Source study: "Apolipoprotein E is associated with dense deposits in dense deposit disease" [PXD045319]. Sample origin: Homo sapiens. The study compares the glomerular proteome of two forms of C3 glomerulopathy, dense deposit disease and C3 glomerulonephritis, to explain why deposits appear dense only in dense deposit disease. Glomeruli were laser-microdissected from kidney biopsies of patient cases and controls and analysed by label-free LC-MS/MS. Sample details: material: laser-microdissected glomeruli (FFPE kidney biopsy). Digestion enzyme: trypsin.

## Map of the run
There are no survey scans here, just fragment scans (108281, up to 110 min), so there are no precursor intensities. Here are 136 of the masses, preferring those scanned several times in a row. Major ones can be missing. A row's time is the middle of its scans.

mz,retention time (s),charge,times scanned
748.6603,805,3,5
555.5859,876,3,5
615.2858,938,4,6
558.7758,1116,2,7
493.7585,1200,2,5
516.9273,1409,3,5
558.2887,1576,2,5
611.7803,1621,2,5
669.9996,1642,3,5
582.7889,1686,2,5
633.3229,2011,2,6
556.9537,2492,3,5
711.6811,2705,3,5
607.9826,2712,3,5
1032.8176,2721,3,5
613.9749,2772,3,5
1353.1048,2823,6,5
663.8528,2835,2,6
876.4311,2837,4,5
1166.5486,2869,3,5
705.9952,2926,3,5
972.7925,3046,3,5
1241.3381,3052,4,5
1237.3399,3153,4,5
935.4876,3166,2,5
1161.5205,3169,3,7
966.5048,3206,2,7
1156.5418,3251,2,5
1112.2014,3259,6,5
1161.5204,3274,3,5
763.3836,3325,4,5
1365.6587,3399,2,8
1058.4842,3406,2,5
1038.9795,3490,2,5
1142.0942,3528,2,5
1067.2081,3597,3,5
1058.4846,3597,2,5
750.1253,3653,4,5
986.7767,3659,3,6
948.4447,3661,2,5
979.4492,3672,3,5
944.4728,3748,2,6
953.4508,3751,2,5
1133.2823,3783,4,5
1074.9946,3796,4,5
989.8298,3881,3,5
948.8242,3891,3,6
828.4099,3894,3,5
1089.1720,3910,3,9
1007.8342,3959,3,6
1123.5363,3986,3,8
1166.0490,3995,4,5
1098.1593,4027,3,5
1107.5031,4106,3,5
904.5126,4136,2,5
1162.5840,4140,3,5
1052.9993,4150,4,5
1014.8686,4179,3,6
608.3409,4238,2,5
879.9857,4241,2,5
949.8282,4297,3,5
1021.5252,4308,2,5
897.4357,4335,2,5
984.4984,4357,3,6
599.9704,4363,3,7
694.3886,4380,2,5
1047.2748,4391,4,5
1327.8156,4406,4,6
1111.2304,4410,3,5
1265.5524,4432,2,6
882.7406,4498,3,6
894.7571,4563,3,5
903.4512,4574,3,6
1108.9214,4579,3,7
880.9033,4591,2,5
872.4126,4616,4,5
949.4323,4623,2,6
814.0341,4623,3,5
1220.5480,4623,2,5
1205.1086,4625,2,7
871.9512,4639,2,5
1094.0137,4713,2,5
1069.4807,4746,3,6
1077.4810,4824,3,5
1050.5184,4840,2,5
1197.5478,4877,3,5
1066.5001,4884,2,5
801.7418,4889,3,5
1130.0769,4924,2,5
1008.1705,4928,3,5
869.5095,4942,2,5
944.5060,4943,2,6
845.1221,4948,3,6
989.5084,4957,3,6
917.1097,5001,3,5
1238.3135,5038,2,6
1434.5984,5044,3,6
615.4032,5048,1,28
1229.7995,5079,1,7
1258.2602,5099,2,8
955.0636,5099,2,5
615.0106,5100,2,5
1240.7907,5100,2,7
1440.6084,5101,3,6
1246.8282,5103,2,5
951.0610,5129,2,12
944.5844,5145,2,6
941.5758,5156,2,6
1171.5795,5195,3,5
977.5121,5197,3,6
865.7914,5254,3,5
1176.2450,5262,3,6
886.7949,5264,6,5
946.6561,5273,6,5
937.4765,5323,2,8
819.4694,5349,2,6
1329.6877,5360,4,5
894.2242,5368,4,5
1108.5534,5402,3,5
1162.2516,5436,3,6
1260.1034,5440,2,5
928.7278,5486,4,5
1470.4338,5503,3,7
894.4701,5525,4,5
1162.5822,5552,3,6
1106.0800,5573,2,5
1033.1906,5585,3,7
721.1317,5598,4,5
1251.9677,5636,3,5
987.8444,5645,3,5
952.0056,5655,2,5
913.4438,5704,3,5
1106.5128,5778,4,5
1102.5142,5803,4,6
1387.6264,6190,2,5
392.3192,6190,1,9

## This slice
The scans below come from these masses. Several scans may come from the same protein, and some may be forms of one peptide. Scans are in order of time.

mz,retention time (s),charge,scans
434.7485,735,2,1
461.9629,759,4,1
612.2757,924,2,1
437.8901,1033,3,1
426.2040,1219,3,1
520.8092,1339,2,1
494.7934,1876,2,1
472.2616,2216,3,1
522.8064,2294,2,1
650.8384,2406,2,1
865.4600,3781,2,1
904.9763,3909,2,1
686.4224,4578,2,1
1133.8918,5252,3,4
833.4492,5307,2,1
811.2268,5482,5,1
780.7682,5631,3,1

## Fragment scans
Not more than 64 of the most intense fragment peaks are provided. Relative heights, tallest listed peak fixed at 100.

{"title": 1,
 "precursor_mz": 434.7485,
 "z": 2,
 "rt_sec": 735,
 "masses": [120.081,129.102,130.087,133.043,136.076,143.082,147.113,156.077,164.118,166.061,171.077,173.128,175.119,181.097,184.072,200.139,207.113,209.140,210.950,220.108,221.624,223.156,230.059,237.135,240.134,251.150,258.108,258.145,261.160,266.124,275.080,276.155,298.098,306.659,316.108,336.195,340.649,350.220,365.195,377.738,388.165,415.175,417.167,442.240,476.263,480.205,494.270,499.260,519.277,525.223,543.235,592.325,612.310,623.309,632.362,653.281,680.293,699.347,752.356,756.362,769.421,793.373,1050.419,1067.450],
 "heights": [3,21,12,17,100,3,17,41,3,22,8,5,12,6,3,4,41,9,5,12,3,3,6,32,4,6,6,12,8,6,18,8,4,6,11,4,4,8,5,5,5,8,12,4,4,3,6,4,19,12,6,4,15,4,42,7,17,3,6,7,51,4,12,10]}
Leading candidate: VHLGSVEK
Reliability: confident, 99%
Identified fragments: y1-H2O (129.102), y1-NH3 (130.087), y1 (147.113), a2 (209.140), b2 (237.135), y2-H2O (258.145), y2 (276.155), b3 (350.220), b5-H2O (476.263), b5 (494.270), y5 (519.277), y6 (632.362), y7 (769.421)

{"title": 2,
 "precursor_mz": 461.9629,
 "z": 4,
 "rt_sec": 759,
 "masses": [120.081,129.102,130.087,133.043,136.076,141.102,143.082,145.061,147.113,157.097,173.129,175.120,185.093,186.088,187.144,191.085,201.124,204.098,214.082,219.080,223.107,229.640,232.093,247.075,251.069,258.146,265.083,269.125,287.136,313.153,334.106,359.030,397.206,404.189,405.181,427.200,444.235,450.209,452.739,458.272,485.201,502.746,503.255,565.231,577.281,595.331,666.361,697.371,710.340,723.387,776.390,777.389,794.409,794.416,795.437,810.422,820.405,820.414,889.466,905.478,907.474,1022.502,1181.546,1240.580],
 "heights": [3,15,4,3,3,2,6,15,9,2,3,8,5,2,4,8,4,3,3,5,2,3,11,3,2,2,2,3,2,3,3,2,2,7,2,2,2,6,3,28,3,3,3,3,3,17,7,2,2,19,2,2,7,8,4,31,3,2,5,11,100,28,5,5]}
Leading candidate: [Carbamidomethyl]-SSGRSGSM[Oxidation]DPSGAHPSVR
Reliability: fairly confident, 85%
Other possibilities: something unlisted - doubtful, 15%
Identified fragments: b1 (145.061), PS-CO internal (157.097), y1 (175.120), PS internal (185.093), a2 (204.098), b2-H2O (214.082), y4 2+ (229.640), b2 (232.093), PSGA internal (313.153), y16 4+ (404.189), b4-H2O (427.200), PSGAH internal (450.209), y4 (458.272), y10-H2O 2+ (502.746), y5 (595.331), y7 (723.387), y8 (810.422), y9-H2O (889.466), y9 (907.474), y10 (1022.502)

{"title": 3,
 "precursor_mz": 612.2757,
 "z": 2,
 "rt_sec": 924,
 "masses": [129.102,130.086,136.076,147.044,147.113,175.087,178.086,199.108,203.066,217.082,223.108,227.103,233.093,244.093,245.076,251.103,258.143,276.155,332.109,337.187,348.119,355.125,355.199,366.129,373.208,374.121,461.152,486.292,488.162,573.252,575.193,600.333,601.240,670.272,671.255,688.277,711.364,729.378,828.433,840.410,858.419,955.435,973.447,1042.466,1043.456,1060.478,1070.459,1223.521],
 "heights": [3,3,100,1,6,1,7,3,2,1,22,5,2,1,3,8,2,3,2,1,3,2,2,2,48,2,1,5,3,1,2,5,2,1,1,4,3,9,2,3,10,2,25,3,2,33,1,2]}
Leading candidate: YSDEENLPEK
Reliability: confident, 99%
Identified fragments: y1-H2O (129.102), y1-NH3 (130.086), immonium Y (136.076), y1 (147.113), PE-CO internal (199.108), SD internal (203.066), DE-CO internal (217.082), a2 (223.108), PE internal (227.103), b2-H2O (233.093), EN internal (244.093), DE internal (245.076), b2 (251.103), y2-H2O (258.143), y2 (276.155), SDE internal (332.109), b3-H2O (348.119), y3-H2O (355.199), b3 (366.129), y3 (373.208), DEE internal (374.121), SDEE internal (461.152), y4 (486.292), DEEN internal (488.162), y5 (600.333), y6-H2O (711.364), y6 (729.378), y7-H2O (840.410), y7 (858.419), y8-H2O (955.435), y8 (973.447), y9-H2O (1042.466), y9-NH3 (1043.456), y9 (1060.478)

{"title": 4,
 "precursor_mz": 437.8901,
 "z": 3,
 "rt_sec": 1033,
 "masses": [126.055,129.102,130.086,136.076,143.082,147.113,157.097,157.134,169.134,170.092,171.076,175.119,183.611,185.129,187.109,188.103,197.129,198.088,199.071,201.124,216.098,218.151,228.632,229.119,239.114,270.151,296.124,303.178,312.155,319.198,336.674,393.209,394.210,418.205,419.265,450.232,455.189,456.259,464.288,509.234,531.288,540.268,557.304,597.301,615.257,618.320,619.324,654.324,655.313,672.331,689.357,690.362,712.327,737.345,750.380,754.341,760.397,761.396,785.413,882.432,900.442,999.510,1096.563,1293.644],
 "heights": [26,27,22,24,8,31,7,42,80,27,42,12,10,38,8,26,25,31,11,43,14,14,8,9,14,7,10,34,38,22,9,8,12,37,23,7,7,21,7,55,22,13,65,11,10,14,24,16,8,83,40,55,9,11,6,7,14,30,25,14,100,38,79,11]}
Leading candidate: QSPVDIDTHTAK
Reliability: confident, 99%
Identified fragments: y1-H2O (129.102), y1-NH3 (130.086), y1 (147.113), PV-CO internal (169.134), a2 (188.103), PV internal (197.129), b2-H2O (198.088), b2-NH3 (199.071), y2-NH3 (201.124), b2 (216.098), y2 (218.151), y4 2+ (228.632), DI internal (229.119), TH internal (239.114), y5-H2O 2+ (270.151), b3-NH3 (296.124), PVD internal (312.155), y3 (319.198), y7 2+ (393.209), b4-H2O (394.210), DTHT internal (455.189), y4 (456.259), b5-H2O (509.234), PVDID internal (540.268), y5 (557.304), y6-H2O (654.324), y6 (672.331), b7-H2O (737.345), y7 (785.413), y8-H2O (882.432), y8 (900.442), y9 (999.510), y10 (1096.563)

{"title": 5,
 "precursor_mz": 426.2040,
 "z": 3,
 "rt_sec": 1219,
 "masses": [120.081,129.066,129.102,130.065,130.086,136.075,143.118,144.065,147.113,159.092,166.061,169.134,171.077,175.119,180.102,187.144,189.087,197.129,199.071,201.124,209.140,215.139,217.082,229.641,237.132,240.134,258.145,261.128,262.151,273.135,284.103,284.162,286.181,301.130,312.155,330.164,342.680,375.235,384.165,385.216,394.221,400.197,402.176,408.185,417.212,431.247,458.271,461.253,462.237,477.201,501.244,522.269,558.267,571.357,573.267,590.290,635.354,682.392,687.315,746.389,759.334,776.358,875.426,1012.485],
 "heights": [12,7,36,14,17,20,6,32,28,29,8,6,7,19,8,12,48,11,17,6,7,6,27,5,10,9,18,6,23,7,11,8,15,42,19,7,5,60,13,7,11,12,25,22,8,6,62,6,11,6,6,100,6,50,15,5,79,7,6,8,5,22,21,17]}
Leading candidate: AAAAAMAEQESAR
Reliability: fairly confident, 90%
Identified fragments: y1 (175.119), y4 (462.237), b7 (558.267), y5-NH3 (573.267), y5 (590.290), b8 (687.315)
Probably co-isolated: DTLM[Oxidation]ISR, charge 2, m/z 426.22; its peaks: b2 (217.082), y2 (262.151), b3 (330.164), y3 (375.235), b4 (477.201), y4 (522.269), y5 (635.354)

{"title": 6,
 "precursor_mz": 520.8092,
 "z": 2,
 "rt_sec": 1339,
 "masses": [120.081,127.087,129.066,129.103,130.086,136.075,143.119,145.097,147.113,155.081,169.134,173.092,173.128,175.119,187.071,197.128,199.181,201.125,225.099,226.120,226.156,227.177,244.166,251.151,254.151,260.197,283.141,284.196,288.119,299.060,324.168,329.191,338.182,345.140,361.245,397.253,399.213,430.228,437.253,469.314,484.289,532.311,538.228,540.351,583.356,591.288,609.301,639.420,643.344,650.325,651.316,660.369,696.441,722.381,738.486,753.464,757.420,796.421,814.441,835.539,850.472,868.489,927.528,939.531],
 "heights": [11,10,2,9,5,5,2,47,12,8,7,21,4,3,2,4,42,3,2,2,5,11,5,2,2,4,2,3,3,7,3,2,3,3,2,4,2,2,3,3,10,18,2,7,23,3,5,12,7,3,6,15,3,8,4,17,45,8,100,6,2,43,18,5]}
Leading candidate: ILGPQGNTIK
Reliability: confident, 99%
Identified fragments: GP-CO internal (127.087), y1-H2O (129.103), y1-NH3 (130.086), y1 (147.113), GP internal (155.081), a2 (199.181), PQ internal (226.120), b2 (227.177), y2 (260.197), GPQ internal (283.141), b3 (284.196), y3 (361.245), y8-NH3 2+ (399.213), y5 (532.311), y6-NH3 (643.344), y6 (660.369), y7 (757.420), y8 (814.441), y9 (927.528)
Probably co-isolated: TADGIVSHLK, charge 2, m/z 520.79; its peaks: b2 (173.092), b3 (288.119), b4 (345.140), y3 (397.253), y4 (484.289), y5 (583.356), y6 (696.441), y7 (753.464), y8 (868.489), y9 (939.531)

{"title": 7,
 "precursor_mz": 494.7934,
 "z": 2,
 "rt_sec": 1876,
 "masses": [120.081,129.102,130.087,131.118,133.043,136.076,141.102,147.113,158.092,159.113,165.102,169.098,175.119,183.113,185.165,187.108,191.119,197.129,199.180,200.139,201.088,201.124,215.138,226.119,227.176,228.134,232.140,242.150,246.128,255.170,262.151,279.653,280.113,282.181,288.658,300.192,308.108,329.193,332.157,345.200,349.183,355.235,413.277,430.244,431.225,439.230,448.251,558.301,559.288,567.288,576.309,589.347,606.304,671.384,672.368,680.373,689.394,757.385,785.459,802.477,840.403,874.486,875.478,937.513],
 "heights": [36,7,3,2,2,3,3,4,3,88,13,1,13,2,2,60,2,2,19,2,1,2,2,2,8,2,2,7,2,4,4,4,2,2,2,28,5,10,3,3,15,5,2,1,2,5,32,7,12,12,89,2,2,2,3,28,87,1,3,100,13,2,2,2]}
Leading candidate: SVLLQVSSR
Reliability: confident, 99%
Identified fragments: y1-NH3 (158.092), a2 (159.113), b2-H2O (169.098), y1 (175.119), b2 (187.108), LL-CO internal (199.180), QV-CO internal (200.139), LL internal (227.176), QV internal (228.134), LQ internal (242.150), y2 (262.151), y5-H2O 2+ (279.653), b3-H2O (282.181), y5 2+ (288.658), b3 (300.192), y3-NH3 (332.157), y6 2+ (345.200), y3 (349.183), LLQ internal (355.235), b4 (413.277), y4-H2O (430.244), y4-NH3 (431.225), y4 (448.251), y5-H2O (558.301), y5-NH3 (559.288), y5 (576.309), y6-H2O (671.384), y6-NH3 (672.368), y6 (689.394), y7 (802.477)

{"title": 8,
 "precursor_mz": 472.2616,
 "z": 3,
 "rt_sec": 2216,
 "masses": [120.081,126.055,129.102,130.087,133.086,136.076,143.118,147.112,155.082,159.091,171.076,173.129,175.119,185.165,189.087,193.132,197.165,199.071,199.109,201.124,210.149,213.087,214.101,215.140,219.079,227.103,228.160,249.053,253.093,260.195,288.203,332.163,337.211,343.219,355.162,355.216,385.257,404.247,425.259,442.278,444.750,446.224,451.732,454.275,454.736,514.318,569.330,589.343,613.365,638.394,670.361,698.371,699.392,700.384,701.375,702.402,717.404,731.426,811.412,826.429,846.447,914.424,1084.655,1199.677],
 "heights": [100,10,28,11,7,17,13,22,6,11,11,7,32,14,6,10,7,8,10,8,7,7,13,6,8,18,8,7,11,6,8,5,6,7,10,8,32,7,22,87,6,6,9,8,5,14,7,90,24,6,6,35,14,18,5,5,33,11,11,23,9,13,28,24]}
Leading candidate: KTEIPEQFGPIR
Reliability: confident, 99%
Identified fragments: immonium F (120.081), GP internal (155.082), y1 (175.119), y3 2+ (193.132), PE-CO internal (199.109), PE internal (227.103), y2 (288.203), PEQ internal (355.162), y3 (385.257), y4 (442.278), b5 (569.330), y5 (589.343), b6 (698.371), y6-NH3 (700.384), y6 (717.404), b7 (826.429), y7 (846.447)

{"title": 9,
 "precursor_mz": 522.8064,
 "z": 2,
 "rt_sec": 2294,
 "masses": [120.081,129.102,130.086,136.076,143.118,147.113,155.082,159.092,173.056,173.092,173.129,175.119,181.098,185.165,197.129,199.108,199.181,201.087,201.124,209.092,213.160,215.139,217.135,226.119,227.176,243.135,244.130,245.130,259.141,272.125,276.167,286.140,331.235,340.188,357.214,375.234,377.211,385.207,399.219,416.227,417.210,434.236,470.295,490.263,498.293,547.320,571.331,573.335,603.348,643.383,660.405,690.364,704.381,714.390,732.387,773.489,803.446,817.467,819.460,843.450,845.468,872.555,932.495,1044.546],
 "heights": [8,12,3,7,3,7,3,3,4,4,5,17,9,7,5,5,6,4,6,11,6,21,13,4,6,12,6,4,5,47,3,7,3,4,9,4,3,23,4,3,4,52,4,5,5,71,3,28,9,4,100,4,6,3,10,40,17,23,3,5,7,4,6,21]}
Leading candidate: GDVILIGTTR
Reliability: confident, 99%
Identified fragments: b2 (173.056), y1 (175.119), VI-CO internal (185.165), IL-CO internal (199.181), VI internal (213.160), IL internal (227.176), a3 (244.130), y2-NH3 (259.141), b3 (272.125), y2 (276.167), a4 (357.214), y3 (377.211), b4 (385.207), y4-H2O (416.227), y4-NH3 (417.210), y4 (434.236), a5 (470.295), b5 (498.293), y5 (547.320), y6-NH3 (643.383), y6 (660.405), y7 (773.489), y8 (872.555)

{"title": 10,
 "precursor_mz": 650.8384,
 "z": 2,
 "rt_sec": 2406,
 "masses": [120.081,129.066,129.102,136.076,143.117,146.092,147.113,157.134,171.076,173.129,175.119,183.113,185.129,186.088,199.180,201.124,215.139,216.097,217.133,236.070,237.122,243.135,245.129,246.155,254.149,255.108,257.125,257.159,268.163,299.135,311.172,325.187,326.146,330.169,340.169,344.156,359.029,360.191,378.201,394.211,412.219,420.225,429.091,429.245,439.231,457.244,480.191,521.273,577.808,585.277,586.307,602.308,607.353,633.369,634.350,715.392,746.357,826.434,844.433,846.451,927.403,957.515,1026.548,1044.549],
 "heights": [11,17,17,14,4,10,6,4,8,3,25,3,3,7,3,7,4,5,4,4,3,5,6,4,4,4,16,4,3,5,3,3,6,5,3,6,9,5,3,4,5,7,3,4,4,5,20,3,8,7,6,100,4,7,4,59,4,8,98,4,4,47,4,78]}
Leading candidate: AGQSLELPC[Carbamidomethyl]VAR
Reliability: confident, 99%
Identified fragments: b2 (129.066), SL-CO internal (173.129), y1 (175.119), SL-H2O internal (183.113), GQ internal (186.088), SL internal (201.124), LE-CO internal (215.139), QS internal (216.097), LE internal (243.135), y2 (246.155), b3 (257.125), b4-H2O (326.146), SLE internal (330.169), b4 (344.156), a5 (429.245), b5-H2O (439.231), b5 (457.244), y10-H2O 2+ (577.808), y5-NH3 (585.277), y5 (602.308), y6 (715.392), y7 (844.433), y8 (957.515), y9-H2O (1026.548), y9 (1044.549)

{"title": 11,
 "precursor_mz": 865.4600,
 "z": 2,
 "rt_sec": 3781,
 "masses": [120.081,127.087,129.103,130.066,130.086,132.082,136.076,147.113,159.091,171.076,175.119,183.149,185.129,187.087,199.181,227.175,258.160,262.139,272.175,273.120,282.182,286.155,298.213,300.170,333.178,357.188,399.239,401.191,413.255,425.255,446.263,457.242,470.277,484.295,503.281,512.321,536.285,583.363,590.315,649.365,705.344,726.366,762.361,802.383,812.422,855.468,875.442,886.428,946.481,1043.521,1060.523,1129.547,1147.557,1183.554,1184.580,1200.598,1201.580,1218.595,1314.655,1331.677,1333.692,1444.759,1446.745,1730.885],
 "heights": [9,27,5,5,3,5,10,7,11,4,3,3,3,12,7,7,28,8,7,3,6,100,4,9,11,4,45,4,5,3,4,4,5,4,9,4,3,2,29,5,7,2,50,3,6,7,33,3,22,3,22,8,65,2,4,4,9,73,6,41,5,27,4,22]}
Leading candidate: VWLLASNALGDSGLADK
Reliability: confident, 99%
Identified fragments: y1-H2O (129.103), y1-NH3 (130.086), y1 (147.113), immonium W (159.091), LA internal (185.129), LL-CO internal (199.181), LL internal (227.175), a2 (258.160), y2 (262.139), WL-CO internal (272.175), ASN internal (273.120), b2 (286.155), LLA internal (298.213), WL internal (300.170), y3 (333.178), b3 (399.239), WLL internal (413.255), y4 (446.263), WLLA internal (484.295), y5 (503.281), b4 (512.321), b5 (583.363), y6 (590.315), y7 (705.344), y8 (762.361), b8 (855.468), y9 (875.442), y10 (946.481), y11 (1060.523), y12-H2O (1129.547), y12 (1147.557), y13-NH3 (1201.580), y13 (1218.595), y14-NH3 (1314.655), y14 (1331.677), y15 (1444.759)

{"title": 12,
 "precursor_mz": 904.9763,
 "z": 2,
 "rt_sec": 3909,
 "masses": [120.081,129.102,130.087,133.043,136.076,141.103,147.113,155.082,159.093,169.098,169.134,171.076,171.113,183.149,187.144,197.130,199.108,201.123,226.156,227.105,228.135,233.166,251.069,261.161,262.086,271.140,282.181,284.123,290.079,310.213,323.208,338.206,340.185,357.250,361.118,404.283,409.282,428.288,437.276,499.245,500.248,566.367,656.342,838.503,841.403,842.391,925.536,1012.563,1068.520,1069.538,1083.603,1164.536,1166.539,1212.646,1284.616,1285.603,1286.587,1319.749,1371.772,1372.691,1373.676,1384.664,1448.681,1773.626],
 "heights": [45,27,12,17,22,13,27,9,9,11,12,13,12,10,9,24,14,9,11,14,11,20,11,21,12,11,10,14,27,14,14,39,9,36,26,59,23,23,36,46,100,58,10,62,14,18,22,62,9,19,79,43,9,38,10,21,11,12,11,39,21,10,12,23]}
Leading candidate: [Gln->pyro-Glu]-QLLVC[Carbamidomethyl]EASSPALEAPIK
Reliability: confident, 99%
Identified fragments: y1-H2O (129.102), y1-NH3 (130.087), immonium C(cam) (133.043), y1 (147.113), a2 (197.130), PAL internal (282.181), a3 (310.213), b3 (338.206), y3 (357.250), C[Carbamidomethyl]EA internal (361.118), a4 (409.282), y4 (428.288), b4 (437.276), y8 (838.503), y9 (925.536), y10 (1012.563), y11 (1083.603), y12 (1212.646), y13 (1372.691)

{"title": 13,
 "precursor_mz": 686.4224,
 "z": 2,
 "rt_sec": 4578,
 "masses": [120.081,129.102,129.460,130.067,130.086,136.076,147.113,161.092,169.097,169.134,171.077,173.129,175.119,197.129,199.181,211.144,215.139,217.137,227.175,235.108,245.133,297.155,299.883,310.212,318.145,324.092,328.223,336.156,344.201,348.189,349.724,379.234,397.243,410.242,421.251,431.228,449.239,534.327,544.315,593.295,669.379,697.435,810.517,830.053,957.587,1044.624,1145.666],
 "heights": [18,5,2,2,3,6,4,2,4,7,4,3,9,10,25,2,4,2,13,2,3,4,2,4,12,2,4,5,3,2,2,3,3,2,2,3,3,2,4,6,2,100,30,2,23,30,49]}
Leading candidate: LLTSFLPAQLLR
Reliability: confident, 99%
Identified fragments: immonium F (120.081), PA internal (169.097), y1 (175.119), LT-H2O internal (197.129), a2 (199.181), LP internal (211.144), LT internal (215.139), b2 (227.175), SF internal (235.108), PAQ internal (297.155), b3-H2O (310.212), TSF-H2O internal (318.145), b3 (328.223), TSF internal (336.156), SFL internal (348.189), b4-H2O (397.243), LPAQ internal (410.242), LTSF internal (449.239), b5-H2O (544.315), y6 (697.435), y7 (810.517), y8 (957.587), y9 (1044.624), y10 (1145.666)

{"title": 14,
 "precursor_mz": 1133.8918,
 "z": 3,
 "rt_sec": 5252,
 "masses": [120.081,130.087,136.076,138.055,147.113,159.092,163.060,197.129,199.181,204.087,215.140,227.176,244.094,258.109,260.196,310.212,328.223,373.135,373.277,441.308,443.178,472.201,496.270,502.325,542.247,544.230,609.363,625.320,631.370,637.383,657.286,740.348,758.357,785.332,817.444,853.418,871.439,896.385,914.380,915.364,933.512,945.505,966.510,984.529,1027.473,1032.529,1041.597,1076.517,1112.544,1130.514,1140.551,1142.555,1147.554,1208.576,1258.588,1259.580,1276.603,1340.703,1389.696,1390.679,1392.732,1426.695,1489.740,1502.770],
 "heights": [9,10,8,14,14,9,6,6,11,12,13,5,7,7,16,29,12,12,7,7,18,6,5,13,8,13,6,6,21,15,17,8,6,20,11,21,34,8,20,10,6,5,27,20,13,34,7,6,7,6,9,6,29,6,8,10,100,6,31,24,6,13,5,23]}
Leading candidate: LTIIGEEDLPSEEVDQELIEDSQWEEILK
Reliability: confident, 99%
Identified fragments: y1-NH3 (130.087), y1 (147.113), immonium W (159.092), b2-H2O (197.129), II-CO internal (199.181), b2 (215.140), II internal (227.176), DQ internal (244.094), QE internal (258.109), y2 (260.196), b3-H2O (310.212), b3 (328.223), DQE internal (373.135), y3 (373.277), b4 (441.308), PSEE internal (443.178), EVDQ internal (472.201), y4 (502.325), PSEEV internal (542.247), b6-H2O (609.363), y5 (631.370), y6 (817.444), b8-H2O (853.418), b8 (871.439), y7 (945.505), b9-H2O (966.510), b9 (984.529), y8 (1032.529), y9 (1147.554), y20 2+ (1208.576), y10-H2O (1258.588), y10-NH3 (1259.580), y10 (1276.603), y11 (1389.696), b13 (1426.695), y12 (1502.770)

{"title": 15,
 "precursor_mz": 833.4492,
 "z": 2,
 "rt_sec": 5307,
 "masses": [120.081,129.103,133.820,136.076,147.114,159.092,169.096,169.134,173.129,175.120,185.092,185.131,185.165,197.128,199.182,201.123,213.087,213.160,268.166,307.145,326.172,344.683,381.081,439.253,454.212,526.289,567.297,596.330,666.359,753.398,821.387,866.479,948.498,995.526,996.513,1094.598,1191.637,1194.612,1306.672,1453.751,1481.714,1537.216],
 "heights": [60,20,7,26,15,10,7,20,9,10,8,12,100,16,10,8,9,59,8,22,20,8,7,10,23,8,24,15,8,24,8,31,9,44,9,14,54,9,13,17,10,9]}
Leading candidate: LVFDPVELSVLFC[Carbamidomethyl]K
Reliability: confident, 99%
Identified fragments: immonium F (120.081), y1-H2O (129.103), y1 (147.114), PV-CO internal (169.134), LS-CO internal (173.129), DP-CO internal (185.092), a2 (185.165), PV internal (197.128), LS internal (201.123), DP internal (213.087), b2 (213.160), y2 (307.145), PVE internal (326.172), PVEL internal (439.253), y3 (454.212), PVELS internal (526.289), y4 (567.297), y10 2+ (596.330), y5 (666.359), y6 (753.398), y7 (866.479), y8 (995.526), y9 (1094.598), y10 (1191.637), y11 (1306.672), y12 (1453.751)

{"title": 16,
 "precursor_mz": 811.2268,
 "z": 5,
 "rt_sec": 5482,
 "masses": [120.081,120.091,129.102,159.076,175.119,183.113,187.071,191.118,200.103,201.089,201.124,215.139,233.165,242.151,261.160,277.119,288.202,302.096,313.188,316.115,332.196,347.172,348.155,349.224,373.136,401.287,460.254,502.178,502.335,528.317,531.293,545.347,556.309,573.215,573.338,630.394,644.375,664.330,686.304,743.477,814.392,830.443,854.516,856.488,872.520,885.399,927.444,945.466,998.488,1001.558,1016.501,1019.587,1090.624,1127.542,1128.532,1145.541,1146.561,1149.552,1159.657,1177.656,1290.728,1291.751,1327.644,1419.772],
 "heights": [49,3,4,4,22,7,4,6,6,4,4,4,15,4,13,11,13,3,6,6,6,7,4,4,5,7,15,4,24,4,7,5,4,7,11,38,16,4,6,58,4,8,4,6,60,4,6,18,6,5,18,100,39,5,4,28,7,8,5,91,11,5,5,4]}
Leading candidate: no peptide assigned

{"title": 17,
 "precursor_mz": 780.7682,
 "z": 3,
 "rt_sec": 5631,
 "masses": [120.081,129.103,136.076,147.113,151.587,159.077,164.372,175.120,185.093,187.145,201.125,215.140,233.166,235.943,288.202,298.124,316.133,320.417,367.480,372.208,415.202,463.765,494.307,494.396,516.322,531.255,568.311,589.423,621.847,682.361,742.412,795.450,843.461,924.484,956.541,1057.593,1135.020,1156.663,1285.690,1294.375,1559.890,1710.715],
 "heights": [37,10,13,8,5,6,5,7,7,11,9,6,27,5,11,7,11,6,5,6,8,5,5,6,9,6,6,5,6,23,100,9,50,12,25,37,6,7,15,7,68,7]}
Leading candidate: FIPSMVGPILEVTLTPEVELR
Reliability: fairly confident, 90%
Identified fragments: immonium F (120.081), y1 (175.120), PS internal (185.093), TL-CO internal (187.145), VT internal (201.125), TL internal (215.140), a2 (233.166), y2 (288.202), PSM-H2O internal (298.124), PSM internal (316.133), PSMV internal (415.202), y4 (516.322), y6 (742.412), y7 (843.461), b9-H2O (924.484), y8 (956.541), y9 (1057.593), y10 (1156.663), y11 (1285.690)

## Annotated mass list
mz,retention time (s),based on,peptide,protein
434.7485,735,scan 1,VHLGSVEK,NPHS1
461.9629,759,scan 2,[Carbamidomethyl]-SSGRSGSM[Oxidation]DPSGAHPSVR,KHDRBS1
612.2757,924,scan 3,YSDEENLPEK,AIF1L
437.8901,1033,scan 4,QSPVDIDTHTAK,CA2
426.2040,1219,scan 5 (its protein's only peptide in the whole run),AAAAAMAEQESAR,GET4 (rests on one peptide)
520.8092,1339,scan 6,ILGPQGNTIK,KHDRBS1
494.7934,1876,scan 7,SVLLQVSSR,NPHS1
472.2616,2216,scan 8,KTEIPEQFGPIR,EML1
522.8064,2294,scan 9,GDVILIGTTR,EML1
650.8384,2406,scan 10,AGQSLELPC[Carbamidomethyl]VAR,NPHS1
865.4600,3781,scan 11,VWLLASNALGDSGLADK,NPHS1
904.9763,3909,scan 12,[Gln->pyro-Glu]-QLLVC[Carbamidomethyl]EASSPALEAPIK,NPHS1
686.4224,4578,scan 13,LLTSFLPAQLLR,SLC3A2
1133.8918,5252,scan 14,LTIIGEEDLPSEEVDQELIEDSQWEEILK,BPNT1
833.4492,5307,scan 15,LVFDPVELSVLFC[Carbamidomethyl]K,DOCK5
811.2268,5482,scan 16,unlabelled,-
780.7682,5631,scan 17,FIPSMVGPILEVTLTPEVELR,DOCK5

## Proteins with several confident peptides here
- Scans 1, 7, 10, 11 and 12: 5 peptides of Nephrin (NPHS1, O60500). These scans cover residues 213-229, 257-268, 497-504, 607-615 and 1011-1027 of its 1241 residues.
- Scans 2 and 6: 2 peptides of KH domain-containing, RNA-binding, signal transduction-associated protein 1 (KHDRBS1, Q07666). These scans cover residues 14-31 and 176-185 of its 443 residues.
- Scans 8 and 9: 2 peptides of Echinoderm microtubule-associated protein-like 1 (EML1, O00423). These scans cover residues 496-507 and 514-523 of its 815 residues.
- Scans 15 and 17: 2 peptides of Dedicator of cytokinesis protein 5 (DOCK5, Q9H7D0). These scans cover residues 829-842 and 1101-1121 of its 1870 residues.